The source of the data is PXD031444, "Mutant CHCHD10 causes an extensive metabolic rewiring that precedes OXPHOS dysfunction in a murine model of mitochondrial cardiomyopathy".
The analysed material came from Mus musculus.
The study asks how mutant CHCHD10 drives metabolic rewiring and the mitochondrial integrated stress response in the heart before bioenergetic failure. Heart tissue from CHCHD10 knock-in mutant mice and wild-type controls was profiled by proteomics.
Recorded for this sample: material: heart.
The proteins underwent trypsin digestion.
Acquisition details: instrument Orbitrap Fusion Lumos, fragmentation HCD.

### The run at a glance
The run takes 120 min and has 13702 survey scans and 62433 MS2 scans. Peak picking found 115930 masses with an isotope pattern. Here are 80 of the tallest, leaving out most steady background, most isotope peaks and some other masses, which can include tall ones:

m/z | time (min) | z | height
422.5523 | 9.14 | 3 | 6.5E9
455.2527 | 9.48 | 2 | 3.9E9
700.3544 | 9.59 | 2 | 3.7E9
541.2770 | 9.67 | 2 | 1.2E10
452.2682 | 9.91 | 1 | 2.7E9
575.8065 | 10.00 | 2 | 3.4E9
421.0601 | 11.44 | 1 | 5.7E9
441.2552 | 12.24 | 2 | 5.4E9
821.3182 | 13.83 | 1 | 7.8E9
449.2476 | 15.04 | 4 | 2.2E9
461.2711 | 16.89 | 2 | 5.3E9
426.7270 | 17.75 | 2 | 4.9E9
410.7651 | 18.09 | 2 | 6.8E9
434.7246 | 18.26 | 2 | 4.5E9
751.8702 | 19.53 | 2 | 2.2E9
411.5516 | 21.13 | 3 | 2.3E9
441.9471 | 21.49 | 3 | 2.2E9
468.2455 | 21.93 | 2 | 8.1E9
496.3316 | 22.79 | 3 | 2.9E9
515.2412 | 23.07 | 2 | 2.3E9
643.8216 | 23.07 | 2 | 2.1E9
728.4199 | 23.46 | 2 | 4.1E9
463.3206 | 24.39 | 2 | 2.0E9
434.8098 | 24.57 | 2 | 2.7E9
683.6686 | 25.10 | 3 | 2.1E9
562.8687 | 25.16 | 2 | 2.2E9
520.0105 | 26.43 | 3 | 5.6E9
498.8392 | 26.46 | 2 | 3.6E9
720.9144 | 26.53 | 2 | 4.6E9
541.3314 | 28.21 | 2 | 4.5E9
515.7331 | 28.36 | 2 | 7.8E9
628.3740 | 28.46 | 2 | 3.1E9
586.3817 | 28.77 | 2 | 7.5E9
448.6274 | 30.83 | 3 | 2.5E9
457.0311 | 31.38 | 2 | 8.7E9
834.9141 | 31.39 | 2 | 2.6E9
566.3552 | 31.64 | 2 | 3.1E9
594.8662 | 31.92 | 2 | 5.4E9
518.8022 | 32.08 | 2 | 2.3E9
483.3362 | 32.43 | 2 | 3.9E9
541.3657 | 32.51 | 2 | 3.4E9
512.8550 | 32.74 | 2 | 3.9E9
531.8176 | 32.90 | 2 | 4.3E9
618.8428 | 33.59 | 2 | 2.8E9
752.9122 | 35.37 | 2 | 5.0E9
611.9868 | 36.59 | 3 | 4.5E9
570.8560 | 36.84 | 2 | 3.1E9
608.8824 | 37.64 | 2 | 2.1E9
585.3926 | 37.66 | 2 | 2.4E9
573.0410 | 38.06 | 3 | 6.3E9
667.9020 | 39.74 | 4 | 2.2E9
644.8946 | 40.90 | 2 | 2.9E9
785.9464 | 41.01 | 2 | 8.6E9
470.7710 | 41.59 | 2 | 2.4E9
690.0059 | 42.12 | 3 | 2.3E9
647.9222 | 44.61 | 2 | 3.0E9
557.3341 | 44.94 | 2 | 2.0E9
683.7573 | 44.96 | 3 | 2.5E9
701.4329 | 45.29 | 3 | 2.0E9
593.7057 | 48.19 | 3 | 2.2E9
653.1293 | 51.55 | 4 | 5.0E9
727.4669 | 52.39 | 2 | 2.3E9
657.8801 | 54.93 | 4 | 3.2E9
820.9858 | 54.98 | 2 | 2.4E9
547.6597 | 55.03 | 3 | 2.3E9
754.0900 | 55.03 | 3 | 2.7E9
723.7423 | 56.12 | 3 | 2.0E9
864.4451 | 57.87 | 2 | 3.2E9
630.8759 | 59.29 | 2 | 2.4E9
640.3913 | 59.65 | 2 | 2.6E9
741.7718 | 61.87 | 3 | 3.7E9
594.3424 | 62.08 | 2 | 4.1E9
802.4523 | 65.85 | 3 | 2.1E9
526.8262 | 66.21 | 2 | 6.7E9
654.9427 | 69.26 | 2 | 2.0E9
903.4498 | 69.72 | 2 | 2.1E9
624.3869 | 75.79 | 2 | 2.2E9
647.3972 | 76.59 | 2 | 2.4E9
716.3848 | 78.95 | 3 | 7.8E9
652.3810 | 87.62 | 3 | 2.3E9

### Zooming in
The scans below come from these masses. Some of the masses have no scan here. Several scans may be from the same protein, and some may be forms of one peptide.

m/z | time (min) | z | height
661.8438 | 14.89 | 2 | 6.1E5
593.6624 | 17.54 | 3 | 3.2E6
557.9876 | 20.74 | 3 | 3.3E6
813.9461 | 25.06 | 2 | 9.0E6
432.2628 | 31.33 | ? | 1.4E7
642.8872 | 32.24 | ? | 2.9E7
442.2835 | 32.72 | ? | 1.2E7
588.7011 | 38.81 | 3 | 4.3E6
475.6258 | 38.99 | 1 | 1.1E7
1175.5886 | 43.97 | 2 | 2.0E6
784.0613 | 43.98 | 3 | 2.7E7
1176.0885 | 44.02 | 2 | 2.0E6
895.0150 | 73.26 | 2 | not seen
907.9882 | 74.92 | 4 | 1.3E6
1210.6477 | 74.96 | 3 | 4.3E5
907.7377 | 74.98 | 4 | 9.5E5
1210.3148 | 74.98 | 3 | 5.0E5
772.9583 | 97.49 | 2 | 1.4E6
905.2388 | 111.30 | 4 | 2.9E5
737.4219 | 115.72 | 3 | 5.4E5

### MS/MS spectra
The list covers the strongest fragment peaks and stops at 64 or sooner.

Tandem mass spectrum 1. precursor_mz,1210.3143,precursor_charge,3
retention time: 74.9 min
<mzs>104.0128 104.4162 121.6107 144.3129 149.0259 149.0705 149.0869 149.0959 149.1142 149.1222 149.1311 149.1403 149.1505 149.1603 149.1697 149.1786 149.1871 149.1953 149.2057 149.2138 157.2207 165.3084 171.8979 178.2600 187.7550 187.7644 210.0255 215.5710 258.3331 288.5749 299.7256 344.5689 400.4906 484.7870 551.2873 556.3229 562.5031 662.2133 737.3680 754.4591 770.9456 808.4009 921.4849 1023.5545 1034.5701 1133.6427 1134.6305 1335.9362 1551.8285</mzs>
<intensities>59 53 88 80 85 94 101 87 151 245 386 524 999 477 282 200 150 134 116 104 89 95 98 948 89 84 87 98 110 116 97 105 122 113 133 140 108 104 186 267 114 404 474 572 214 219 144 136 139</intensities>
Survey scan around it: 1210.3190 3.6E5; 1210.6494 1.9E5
Peak identities: y10 = 1023.5545; b6 = 921.4849; b5 = 808.4009; y7 = 754.4591; b8 = 1133.6427; b7 = 1034.5701; b4 = 737.3680; y5 = 556.3229; int. PPDAVA = 551.2873
Best match: [TMTpro]-SSEEALIVPPDAVAVDC[Carbamidomethyl]K[TMTpro]DPGDVVPVGQR via the M+1 peak, 90%

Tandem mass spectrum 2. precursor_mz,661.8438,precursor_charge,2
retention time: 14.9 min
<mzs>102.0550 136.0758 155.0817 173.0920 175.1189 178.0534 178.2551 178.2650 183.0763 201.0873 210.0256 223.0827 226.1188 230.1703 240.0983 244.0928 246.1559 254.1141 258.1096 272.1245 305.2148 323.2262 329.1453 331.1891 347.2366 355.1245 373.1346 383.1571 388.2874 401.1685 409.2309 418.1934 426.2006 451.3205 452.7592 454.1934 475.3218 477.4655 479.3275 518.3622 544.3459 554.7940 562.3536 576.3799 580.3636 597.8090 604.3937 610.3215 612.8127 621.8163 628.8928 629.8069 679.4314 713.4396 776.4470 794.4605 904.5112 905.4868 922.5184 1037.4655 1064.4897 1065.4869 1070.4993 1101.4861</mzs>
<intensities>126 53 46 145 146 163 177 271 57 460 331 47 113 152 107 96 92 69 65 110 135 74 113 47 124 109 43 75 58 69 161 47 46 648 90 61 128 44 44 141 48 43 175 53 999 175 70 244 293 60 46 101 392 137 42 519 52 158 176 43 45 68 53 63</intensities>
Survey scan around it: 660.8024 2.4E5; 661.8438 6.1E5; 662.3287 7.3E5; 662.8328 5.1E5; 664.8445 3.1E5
Peak identities: y2 = 580.3636; y1 = 451.3205; y4 = 794.4605; b2 = 201.0873; y3 = 679.4314; y5 = 922.5184; y2-18 = 562.3536; y5-17 = 905.4868; a2 = 173.0920; whole tag = 305.2148; a1 = 102.0550; int. AEQ = 329.1453; b3 = 272.1245; int. EQD-18 = 355.1245; int. EQ-18 = 240.0983; int. QD = 244.0928; y5-18^2 = 452.7592; b4-18 = 383.1571; b4 = 401.1685; b3-18 = 254.1141; int. EQ = 258.1096; b2-18 = 183.0763; y5-18 = 904.5112; int. EQD = 373.1346; y4-18 = 776.4470
Best match: EAAEQDVEK[TMTpro], 99%

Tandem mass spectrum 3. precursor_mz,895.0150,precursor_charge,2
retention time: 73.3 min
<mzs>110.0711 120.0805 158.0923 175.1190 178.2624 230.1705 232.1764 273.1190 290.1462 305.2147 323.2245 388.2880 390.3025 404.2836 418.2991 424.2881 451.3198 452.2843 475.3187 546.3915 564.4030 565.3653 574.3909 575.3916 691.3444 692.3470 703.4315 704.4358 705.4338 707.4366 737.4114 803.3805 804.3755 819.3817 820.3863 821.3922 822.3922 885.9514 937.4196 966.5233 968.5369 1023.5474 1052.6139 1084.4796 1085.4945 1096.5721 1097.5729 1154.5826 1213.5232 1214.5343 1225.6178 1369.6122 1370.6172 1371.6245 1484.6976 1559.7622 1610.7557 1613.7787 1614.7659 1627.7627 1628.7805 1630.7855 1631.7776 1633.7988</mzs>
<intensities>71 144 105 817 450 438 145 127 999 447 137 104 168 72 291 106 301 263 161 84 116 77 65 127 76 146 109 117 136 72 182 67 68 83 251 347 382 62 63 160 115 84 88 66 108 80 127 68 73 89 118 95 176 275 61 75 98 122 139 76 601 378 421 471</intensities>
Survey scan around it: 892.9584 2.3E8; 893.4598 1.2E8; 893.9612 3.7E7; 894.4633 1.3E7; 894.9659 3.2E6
Peak identities: whole tag = 305.2147; y1 = 451.3198; b1 = 452.2843; b4 = 737.4114; b7 = 966.5233; imm. F = 120.0805; b10 = 1225.6178; y2 = 564.4030; a1 = 424.2881; y8 = 1052.6139; b8 = 1023.5474; y2-18 = 546.3915; b2 = 565.3653; b9 = 1154.5826
Best match: [TMTpro]-FLGDSAAGMAIK[TMTpro], 90%

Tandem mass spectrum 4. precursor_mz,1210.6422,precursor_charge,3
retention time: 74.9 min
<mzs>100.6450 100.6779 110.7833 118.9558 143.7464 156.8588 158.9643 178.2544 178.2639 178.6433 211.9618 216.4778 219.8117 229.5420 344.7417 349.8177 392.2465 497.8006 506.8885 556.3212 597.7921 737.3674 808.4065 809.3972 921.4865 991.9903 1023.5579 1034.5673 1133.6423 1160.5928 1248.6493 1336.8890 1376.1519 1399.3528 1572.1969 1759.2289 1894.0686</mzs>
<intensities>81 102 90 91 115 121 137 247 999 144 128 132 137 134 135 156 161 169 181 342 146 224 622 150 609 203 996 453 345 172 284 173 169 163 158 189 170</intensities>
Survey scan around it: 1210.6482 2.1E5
Peak identities: y10 = 1023.5579; b5 = 808.4065; b6 = 921.4865; b7 = 1034.5673; b8 = 1133.6423; y5 = 556.3212; b4 = 737.3674; b1 = 392.2465
Best match: [TMTpro]-SSEEALIVPPDAVAVDC[Carbamidomethyl]K[TMTpro]DPGDVVPVGQR via the M+2 peak, 90%

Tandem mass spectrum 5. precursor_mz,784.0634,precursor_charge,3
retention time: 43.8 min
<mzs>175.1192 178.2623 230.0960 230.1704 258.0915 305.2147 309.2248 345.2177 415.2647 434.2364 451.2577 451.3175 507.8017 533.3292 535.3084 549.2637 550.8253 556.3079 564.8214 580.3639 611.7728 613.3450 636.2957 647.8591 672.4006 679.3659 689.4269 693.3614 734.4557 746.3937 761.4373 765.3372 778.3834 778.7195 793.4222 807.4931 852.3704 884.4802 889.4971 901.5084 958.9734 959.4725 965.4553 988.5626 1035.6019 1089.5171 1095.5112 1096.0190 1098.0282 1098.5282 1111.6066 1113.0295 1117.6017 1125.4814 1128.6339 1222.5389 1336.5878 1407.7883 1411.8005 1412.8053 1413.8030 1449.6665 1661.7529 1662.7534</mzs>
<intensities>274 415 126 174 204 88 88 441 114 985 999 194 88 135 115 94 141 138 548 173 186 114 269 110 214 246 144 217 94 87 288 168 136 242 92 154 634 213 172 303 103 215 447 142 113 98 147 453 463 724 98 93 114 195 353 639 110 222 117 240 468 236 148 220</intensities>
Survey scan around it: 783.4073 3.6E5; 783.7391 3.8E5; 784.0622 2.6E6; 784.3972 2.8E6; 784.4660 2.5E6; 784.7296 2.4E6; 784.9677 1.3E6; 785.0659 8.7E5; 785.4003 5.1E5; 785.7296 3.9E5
Peak identities: b5^2 = 451.2577; y4 = 434.2364; y11 = 1222.5389; y8 = 852.3704; b7^2 = 564.8214; y9 = 965.4553; b3^2 = 345.2177; b7 = 1128.6339; b5 = 901.5084; y1 = 175.1192; y6 = 636.2957; prec-17^3 isotope = 778.7195; y13 = 1449.6665; y15 isotope = 1662.7534; b9^2 = 693.3614; b14^2 isotope = 959.4725; b3-17 = 672.4006; b5-17 = 884.4802; int. PC[Carbamidomethyl] = 258.0915; y10 = 1125.4814; y11^2 = 611.7728; y7 = 765.3372; y15 = 1661.7529; b3 = 689.4269; b7-17^2 = 556.3079; prec-17^3 = 778.3834; int. PC[Carbamidomethyl]-28 = 230.0960; b8^2 = 613.3450; y12 = 1336.5878; b14^2 = 958.9734; b7-17 = 1111.6066; y5 = 549.2637; b11^2 = 793.4222; whole tag = 305.2147; b6^2 = 507.8017
Best match: [TMTpro]-LRDPDINPC[Carbamidomethyl]LSESDASTR, 98%

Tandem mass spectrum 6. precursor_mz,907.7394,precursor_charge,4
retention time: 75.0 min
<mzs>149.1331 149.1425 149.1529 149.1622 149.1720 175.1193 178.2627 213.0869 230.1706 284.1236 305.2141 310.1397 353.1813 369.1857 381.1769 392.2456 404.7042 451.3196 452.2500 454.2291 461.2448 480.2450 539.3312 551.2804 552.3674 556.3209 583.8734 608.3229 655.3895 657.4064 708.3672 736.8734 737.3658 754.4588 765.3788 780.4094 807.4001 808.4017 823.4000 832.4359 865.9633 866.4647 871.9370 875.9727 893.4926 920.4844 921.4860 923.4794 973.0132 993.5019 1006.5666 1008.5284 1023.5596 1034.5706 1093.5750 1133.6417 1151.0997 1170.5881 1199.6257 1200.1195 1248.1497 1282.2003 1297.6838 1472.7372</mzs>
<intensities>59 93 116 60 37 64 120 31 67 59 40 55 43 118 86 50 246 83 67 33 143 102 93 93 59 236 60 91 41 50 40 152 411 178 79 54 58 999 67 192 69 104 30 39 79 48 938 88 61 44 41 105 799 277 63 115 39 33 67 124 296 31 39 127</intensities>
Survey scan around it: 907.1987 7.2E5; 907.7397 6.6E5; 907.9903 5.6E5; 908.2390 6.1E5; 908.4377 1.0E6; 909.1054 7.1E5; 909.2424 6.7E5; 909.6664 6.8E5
Peak identities: b5 = 808.4017; b6 = 921.4860; y10 = 1023.5596; b4 = 737.3658; y21^2 = 1248.1497; b7 = 1034.5706; y5 = 556.3209; y21^3 = 832.4359; y7 = 754.4588; y20^2 isotope = 1200.1195; b8 = 1133.6417; y16^2 = 1008.5284; y13^2 isotope = 866.4647; int. PPDAV = 480.2450; int. PPDAVA = 551.2804; b3 = 608.3229; y14^2 = 923.4794; int. PPDA = 381.1769; a6 = 893.4926; y13^2 = 865.9633; y20^2 = 1199.6257; int. DC[Carbamidomethyl]K[TMTpro]D = 823.4000; y1 = 175.1193; y18^2 = 1093.5750; y15^2 = 973.0132; int. PDA = 284.1236; int. PPD = 310.1397; a5 = 780.4094; b1 = 392.2456; y6 = 655.3895; whole tag = 305.2141; int. DC[Carbamidomethyl]K[TMTpro] = 708.3672; y22^2 = 1297.6838; y19^2 = 1151.0997; int. PDAVA = 454.2291; int. PD = 213.0869
Best match: [TMTpro]-SSEEALIVPPDAVAVDC[Carbamidomethyl]K[TMTpro]DPGDVVPVGQR, 99%

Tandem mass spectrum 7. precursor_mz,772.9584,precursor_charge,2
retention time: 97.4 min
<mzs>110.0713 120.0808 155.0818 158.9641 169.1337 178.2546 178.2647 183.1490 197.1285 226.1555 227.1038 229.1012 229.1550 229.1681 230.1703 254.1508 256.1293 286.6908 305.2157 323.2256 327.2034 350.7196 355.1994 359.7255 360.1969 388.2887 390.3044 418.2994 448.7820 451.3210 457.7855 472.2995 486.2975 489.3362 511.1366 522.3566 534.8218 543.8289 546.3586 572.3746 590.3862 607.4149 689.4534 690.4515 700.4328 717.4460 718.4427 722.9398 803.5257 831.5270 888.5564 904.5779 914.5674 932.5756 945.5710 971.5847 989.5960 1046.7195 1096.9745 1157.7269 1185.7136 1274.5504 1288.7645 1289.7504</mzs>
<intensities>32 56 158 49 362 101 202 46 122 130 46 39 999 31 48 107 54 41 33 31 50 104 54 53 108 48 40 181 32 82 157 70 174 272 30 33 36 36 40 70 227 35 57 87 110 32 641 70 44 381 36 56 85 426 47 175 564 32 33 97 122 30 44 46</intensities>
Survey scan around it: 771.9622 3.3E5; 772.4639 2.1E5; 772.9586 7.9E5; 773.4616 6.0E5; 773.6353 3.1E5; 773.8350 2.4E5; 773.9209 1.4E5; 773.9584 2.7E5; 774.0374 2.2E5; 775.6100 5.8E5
Peak identities: y2 = 229.1550; b4 = 718.4427; b7 = 989.5960; b6 = 932.5756; b5 = 831.5270; int. PV-28 = 169.1337; b2 = 489.3362; b3 = 590.3862; b1 = 418.2994; b7-18 = 971.5847; int. GP = 155.0818; int. PV = 197.1285; b9 = 1185.7136; b4-18 = 700.4328; y3 = 360.1969; int. GPV = 254.1508; a9 = 1157.7269; a4 = 690.4515; b6-18 = 914.5674; b3-18 = 572.3746; a6 = 904.5779; int. TGPV = 355.1994; int. TGP = 256.1293; a1 = 390.3044; int. MP = 229.1012; whole tag = 305.2157
Best match: [TMTpro]-LATQLTGPVMPI, 99%

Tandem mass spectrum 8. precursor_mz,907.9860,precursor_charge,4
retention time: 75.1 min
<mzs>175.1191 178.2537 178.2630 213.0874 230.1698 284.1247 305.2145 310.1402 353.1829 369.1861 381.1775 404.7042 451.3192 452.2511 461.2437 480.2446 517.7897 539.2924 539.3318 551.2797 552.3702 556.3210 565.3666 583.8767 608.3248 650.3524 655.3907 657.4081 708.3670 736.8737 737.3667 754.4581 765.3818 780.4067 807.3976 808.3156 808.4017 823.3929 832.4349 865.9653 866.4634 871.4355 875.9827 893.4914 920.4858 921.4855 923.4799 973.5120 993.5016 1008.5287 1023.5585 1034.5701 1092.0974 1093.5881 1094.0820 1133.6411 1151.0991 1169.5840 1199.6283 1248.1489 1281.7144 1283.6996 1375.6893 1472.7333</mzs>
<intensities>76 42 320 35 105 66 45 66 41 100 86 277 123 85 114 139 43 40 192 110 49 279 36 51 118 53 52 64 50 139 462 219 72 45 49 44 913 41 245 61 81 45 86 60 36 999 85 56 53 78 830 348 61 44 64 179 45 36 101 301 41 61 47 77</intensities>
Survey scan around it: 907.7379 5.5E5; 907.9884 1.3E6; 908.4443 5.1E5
Peak identities: b6 = 921.4855; b5 = 808.4017; y10 = 1023.5585; b4 = 737.3667; b7 = 1034.5701; y21^2 = 1248.1489; y5 = 556.3210; y21^3 = 832.4349; y7 = 754.4581; b8 = 1133.6411; int. PPDAV = 480.2446; b3 = 608.3248; int. PPDAVA = 551.2797; y20^2 = 1199.6283; int. PPDA = 381.1775; y14^2 = 923.4799; y13^2 isotope = 866.4634; y16^2 = 1008.5287; y1 = 175.1191; int. PDA = 284.1247; int. PPD = 310.1402; y18^2 isotope = 1094.0820; y13^2 = 865.9653; a6 = 893.4914; y6 = 655.3907; int. DC[Carbamidomethyl]K[TMTpro] = 708.3670; y19^2 = 1151.0991; a5 = 780.4067; whole tag = 305.2145; y18^2 = 1093.5881; int. DC[Carbamidomethyl]K[TMTpro]D = 823.3929; y5-17 = 539.2924; int. PD = 213.0874
Best match: [TMTpro]-SSEEALIVPPDAVAVDC[Carbamidomethyl]K[TMTpro]DPGDVVPVGQR via the M+1 peak, 99%

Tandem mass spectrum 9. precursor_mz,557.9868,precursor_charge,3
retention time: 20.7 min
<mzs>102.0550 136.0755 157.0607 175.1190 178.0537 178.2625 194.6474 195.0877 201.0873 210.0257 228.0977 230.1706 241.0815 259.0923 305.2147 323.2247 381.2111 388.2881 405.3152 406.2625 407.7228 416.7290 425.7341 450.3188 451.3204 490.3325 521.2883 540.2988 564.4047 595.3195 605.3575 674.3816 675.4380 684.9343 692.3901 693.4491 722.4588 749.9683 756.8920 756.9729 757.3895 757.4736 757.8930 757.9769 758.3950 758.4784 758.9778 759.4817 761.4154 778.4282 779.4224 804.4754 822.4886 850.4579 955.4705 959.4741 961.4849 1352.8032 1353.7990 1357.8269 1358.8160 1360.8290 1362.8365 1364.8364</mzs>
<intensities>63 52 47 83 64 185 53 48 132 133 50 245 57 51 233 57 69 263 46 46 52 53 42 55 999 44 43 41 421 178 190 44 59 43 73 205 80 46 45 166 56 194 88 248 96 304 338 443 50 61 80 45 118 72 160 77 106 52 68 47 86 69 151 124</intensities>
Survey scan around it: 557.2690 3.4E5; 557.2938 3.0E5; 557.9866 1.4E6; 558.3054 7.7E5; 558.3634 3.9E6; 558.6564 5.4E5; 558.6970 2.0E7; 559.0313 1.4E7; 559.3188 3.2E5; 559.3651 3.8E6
Peak identities: y1 = 451.3204; y2 = 564.4047; whole tag = 305.2147; y3 = 693.4491; b3 = 605.3575; y4 = 822.4886; b7-18 = 961.4849; b5 = 779.4224; b4 = 692.3901; b6 = 850.4579; b5-18^2 = 381.2111; imm. E = 102.0550; y3-18 = 675.4380; b6-18^2 = 416.7290; b5-18 = 761.4154; a1 = 405.3152; y4-18 = 804.4754; b2 = 490.3325; b4-18 = 674.3816; b6^2 = 425.7341
Best match: K[TMTpro]GDSSAEELK[TMTpro], 75%; else [TMTpro]-KGDSSAEELK[TMTpro], 25%

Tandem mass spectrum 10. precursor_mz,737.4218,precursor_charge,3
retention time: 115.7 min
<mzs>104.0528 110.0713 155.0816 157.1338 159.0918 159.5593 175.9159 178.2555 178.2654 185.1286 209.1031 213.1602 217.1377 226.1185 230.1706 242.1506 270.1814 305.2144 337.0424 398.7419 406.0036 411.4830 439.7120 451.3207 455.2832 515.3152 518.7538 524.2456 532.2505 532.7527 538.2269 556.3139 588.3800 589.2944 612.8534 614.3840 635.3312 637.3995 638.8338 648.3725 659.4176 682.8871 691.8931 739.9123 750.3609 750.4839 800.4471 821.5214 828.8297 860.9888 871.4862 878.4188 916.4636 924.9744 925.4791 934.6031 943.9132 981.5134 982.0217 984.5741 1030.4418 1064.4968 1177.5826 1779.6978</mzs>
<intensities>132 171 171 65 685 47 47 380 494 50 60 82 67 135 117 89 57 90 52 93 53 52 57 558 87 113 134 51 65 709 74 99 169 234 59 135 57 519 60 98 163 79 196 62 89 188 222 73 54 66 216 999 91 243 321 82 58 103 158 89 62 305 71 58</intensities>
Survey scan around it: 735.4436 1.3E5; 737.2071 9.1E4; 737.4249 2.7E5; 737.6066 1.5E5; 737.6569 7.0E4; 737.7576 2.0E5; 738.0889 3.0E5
Peak identities: b5 = 878.4188; imm. W = 159.0918; y1 = 451.3207; y2 = 637.3995; b6 = 1064.4968; y3 = 750.4839; whole tag = 305.2144; b4 = 750.3609; y5 = 934.6031; y4 = 821.5214; b7 = 1177.5826; b3 = 635.3312
Best match: [TMTpro]-SQDDQWLVLALWK[TMTpro], 99%

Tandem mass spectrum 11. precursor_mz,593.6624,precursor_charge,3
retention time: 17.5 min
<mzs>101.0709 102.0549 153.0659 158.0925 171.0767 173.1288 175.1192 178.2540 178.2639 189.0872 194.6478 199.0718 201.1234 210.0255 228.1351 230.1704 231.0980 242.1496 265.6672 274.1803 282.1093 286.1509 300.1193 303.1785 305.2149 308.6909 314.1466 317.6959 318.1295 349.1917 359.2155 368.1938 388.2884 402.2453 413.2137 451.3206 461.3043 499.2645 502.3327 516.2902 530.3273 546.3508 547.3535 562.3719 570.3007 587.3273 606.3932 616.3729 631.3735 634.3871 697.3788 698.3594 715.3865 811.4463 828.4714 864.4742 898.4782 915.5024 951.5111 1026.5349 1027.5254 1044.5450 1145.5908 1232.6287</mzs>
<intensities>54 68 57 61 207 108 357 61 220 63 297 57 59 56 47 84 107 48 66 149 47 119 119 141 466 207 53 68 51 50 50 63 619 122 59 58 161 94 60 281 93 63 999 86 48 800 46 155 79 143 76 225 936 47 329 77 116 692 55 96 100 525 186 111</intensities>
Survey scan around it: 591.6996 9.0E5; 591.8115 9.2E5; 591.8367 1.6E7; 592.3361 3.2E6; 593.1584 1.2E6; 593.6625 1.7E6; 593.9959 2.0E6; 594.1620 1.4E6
Peak identities: b2 = 547.3535; y6 = 715.3865; y5 = 587.3273; y8 = 915.5024; y9 = 1044.5450; whole tag = 305.2149; y1 = 175.1192; y7 = 828.4714; y4 = 516.2902; y6-17 = 698.3594; b3-18^2 = 308.6909; int. ST-18 = 171.0767; y10 = 1145.5908; b3-18 = 616.3729; b2^2 = 274.1803; b3 = 634.3871; y2 = 303.1785; y3 = 402.2453; int. STE-18 = 300.1193; y2-17 = 286.1509; y8-17 = 898.4782; y11 = 1232.6287; int. SL-28 = 173.1288; int. TE = 231.0980; y9-17 = 1027.5254; y9-18 = 1026.5349; y4-17 = 499.2645; b2-17 = 530.3273; b5 = 864.4742; imm. E = 102.0549; b3^2 = 317.6959; b2-17^2 = 265.6672; int. ST = 189.0872; y1-17 = 158.0925; int. QANV = 413.2137; int. SL = 201.1234; b6 = 951.5111; imm. Q = 101.0709; int. QAN = 314.1466; int. STE = 318.1295; b4-18^2 = 359.2155; y5-17 = 570.3007; int. LQ = 242.1496; int. VQ = 228.1351; y7-17 = 811.4463; a3 = 606.3932
Best match: NK[TMTpro]STESLQANVQR, 99%

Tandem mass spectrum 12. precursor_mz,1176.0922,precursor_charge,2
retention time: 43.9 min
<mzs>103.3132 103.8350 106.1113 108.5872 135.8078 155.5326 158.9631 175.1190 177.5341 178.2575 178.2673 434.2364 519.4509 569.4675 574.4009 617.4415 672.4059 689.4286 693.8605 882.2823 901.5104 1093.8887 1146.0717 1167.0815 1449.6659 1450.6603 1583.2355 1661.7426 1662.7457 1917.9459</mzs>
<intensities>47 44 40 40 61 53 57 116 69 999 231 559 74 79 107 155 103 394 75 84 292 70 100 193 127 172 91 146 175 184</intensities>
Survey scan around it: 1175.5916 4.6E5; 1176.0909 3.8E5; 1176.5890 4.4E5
Peak identities: y4 = 434.2364; b3 = 689.4286; b5 = 901.5104; prec-17^2 = 1167.0815; y15 isotope = 1662.7457; y13 isotope = 1450.6603; y15 = 1661.7426; y13 = 1449.6659; y1 = 175.1190; b2 = 574.4009; b3-17 = 672.4059
Best match: [TMTpro]-LRDPDINPC[Carbamidomethyl]LSESDASTR via the M+1 peak, 90%

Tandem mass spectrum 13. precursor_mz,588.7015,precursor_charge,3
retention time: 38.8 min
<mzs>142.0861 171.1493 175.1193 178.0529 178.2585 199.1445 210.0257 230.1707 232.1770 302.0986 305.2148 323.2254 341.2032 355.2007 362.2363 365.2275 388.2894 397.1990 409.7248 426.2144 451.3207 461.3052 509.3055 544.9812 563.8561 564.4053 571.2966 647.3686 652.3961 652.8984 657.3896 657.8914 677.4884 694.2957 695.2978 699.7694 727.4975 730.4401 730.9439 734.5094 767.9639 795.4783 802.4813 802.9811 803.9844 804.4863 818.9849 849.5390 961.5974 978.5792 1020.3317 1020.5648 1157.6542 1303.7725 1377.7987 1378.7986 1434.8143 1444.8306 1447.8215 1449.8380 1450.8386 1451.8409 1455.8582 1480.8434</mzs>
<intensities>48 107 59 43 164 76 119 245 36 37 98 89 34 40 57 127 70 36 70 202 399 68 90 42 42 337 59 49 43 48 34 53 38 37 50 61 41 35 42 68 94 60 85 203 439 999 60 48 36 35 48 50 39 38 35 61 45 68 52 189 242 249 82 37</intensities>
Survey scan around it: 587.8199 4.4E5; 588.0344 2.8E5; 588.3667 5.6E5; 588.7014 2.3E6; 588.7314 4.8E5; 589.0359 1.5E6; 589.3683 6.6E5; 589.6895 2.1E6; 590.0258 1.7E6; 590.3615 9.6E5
Peak identities: y1 = 451.3207; whole tag = 305.2148; b2 = 461.3052; b1 = 362.2363; b7^2 isotope = 657.8914; b4 = 647.3686; y6^2 isotope = 652.8984; y6^2 = 652.3961; b7^2 = 657.3896
Best match: [TMTpro]-GVGESFK[TMTpro]K[TMTpro], 90%

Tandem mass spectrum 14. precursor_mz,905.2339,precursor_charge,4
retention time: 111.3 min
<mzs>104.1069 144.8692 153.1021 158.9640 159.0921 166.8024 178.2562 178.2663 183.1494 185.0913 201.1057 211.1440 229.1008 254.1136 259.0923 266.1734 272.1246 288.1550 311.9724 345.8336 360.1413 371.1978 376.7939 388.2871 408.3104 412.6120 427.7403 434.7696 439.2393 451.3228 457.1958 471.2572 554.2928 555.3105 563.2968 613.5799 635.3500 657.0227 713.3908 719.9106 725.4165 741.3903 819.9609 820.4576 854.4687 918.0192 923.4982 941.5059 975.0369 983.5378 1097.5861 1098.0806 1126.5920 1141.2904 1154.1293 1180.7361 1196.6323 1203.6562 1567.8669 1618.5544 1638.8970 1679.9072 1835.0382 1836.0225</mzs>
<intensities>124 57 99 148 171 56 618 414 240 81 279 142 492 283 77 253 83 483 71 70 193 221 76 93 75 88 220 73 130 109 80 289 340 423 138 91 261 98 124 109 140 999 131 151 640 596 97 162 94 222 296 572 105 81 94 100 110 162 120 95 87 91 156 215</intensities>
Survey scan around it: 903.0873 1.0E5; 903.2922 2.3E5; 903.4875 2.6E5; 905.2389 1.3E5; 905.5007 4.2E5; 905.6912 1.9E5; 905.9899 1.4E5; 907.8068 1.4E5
Peak identities: b3 = 741.3903; b4 = 854.4687; y13^2 = 918.0192; y16^2 isotope = 1098.0806; b2 = 555.3105; y16^2 = 1097.5861; y5 = 635.3500; y14^2 = 983.5378; int. PMM = 360.1413; imm. W = 159.0921; b5 = 941.5059; y13 = 1835.0382; y11^2 isotope = 820.4576; y11^2 = 819.9609; int. PLPM = 439.2393; a3 = 713.3908; y10 = 1567.8669; b8-18 = 1196.6323; y9^2 = 719.9106; y7 = 1180.7361; b5-18 = 923.4982; y14-17^2 = 975.0369; y17^2 = 1154.1293; y11 = 1638.8970; int. PMMP = 457.1958
Best match: [TMTpro]-SYWLSTTAPLPMMPVAEEEIK[TMTpro]PYISR, 90%

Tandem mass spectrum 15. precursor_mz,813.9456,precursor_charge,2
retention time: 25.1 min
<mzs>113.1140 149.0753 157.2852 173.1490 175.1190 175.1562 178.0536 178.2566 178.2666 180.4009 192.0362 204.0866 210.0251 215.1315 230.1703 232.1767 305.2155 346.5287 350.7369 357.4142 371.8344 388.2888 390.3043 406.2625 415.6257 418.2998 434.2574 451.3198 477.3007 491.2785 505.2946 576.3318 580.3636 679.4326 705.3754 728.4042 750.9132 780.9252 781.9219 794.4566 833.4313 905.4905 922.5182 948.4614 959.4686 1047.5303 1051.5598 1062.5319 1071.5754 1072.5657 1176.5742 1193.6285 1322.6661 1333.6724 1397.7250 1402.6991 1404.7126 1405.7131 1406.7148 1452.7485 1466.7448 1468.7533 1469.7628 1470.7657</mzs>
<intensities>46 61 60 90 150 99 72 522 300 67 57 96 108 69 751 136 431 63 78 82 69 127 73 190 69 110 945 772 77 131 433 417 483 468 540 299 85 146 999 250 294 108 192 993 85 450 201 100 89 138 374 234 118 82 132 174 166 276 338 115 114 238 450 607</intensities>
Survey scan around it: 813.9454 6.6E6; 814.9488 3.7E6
Against scan 2, this peptide measures about 304.20 Da heavier. The peaks in common include scan 2's y1, y2, y3, y4 and y5. Moved by the same mass: scan 2's b2 to 505.2946, b3 to 576.3318, b4 to 705.3754.
Peak identities: b6 = 948.4614; b1 = 434.2574; y1 = 451.3198; b4 = 705.3754; y2 = 580.3636; y3 = 679.4326; b7 = 1047.5303; b2 = 505.2946; whole tag = 305.2155; b3 = 576.3318; b8 = 1176.5742; b5 = 833.4313; y4 = 794.4566; y8 = 1193.6285; y6 = 1051.5598; y5 = 922.5182; a1 = 406.2625; y5-17 = 905.4905; a2 = 477.3007
Best match: [TMTpro]-EAAEQDVEK[TMTpro], 99%

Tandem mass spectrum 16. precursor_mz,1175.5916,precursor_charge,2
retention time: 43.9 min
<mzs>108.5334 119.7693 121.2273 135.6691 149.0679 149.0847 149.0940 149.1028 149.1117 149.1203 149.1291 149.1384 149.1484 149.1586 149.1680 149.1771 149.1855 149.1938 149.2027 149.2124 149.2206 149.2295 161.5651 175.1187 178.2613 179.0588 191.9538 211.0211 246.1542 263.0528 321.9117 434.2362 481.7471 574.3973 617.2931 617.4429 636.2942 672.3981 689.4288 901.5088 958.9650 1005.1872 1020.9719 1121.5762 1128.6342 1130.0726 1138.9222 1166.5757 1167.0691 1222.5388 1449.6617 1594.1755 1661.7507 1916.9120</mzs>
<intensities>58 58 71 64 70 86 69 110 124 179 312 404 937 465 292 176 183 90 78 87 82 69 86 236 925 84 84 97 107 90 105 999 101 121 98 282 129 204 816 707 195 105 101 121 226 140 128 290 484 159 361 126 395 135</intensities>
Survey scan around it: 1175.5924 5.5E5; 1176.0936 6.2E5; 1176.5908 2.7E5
Same neutral mass as scan 5, in a different charge state and at about the same time. The peaks in common include scan 5's b7, b14^2, y1, y4, y6, y11, y13 and y15.
Peak identities: y4 = 434.2362; b3 = 689.4288; b5 = 901.5088; prec-17^2 = 1167.0691; y15 = 1661.7507; y13 = 1449.6617; prec-18^2 = 1166.5757; y1 = 175.1187; b7 = 1128.6342; b3-17 = 672.3981; b14^2 = 958.9650; y11 = 1222.5388; b14 = 1916.9120; y6 = 636.2942; b2 = 574.3973
Best match: [TMTpro]-LRDPDINPC[Carbamidomethyl]LSESDASTR, 90%

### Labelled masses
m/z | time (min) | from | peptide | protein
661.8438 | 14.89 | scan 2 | EAAEQDVEK[TMTpro] | Rpl13
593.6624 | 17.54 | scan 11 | NK[TMTpro]STESLQANVQR | Rpl13
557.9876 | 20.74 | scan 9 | K[TMTpro]GDSSAEELK[TMTpro] (site uncertain) | Rpl13
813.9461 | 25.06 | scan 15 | [TMTpro]-EAAEQDVEK[TMTpro] | Rpl13
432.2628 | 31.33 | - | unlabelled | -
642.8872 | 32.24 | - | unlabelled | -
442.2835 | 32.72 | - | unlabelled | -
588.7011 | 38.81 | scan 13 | [TMTpro]-GVGESFK[TMTpro]K[TMTpro] | Hyou1
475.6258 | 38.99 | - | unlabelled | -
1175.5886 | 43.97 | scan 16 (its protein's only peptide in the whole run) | [TMTpro]-LRDPDINPC[Carbamidomethyl]LSESDASTR | Chchd7 (rests on one peptide)
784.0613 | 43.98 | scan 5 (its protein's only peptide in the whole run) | [TMTpro]-LRDPDINPC[Carbamidomethyl]LSESDASTR | Chchd7 (rests on one peptide)
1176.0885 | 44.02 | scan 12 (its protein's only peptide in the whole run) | [TMTpro]-LRDPDINPC[Carbamidomethyl]LSESDASTR via the M+1 peak | Chchd7 (rests on one peptide)
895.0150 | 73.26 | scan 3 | [TMTpro]-FLGDSAAGMAIK[TMTpro] | Hyou1
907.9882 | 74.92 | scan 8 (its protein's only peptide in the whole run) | [TMTpro]-SSEEALIVPPDAVAVDC[Carbamidomethyl]K[TMTpro]DPGDVVPVGQR via the M+1 peak | Itm2b (rests on one peptide)
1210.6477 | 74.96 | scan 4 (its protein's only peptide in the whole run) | [TMTpro]-SSEEALIVPPDAVAVDC[Carbamidomethyl]K[TMTpro]DPGDVVPVGQR via the M+2 peak | Itm2b (rests on one peptide)
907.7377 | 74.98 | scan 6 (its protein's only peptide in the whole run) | [TMTpro]-SSEEALIVPPDAVAVDC[Carbamidomethyl]K[TMTpro]DPGDVVPVGQR | Itm2b (rests on one peptide)
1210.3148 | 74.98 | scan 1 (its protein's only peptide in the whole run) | [TMTpro]-SSEEALIVPPDAVAVDC[Carbamidomethyl]K[TMTpro]DPGDVVPVGQR via the M+1 peak | Itm2b (rests on one peptide)
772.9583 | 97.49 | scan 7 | [TMTpro]-LATQLTGPVMPI | Rpl13
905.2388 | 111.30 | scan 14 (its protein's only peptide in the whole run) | [TMTpro]-SYWLSTTAPLPMMPVAEEEIK[TMTpro]PYISR | Col4a2 (rests on one peptide)
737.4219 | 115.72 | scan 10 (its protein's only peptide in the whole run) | [TMTpro]-SQDDQWLVLALWK[TMTpro] | Hbq1a (rests on one peptide)

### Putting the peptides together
- Scans 2, 7, 9, 11 and 15: 4 peptides of Large ribosomal subunit protein eL13 (Rpl13, P47963). These scans cover residues 104-116, 136-157 and 201-209 of its 211 residues.
- Scans 3 and 13: 2 peptides of Hypoxia up-regulated protein 1 (Hyou1, Q9JKR6). These scans cover residues 80-91 and 523-530 of its 999 residues.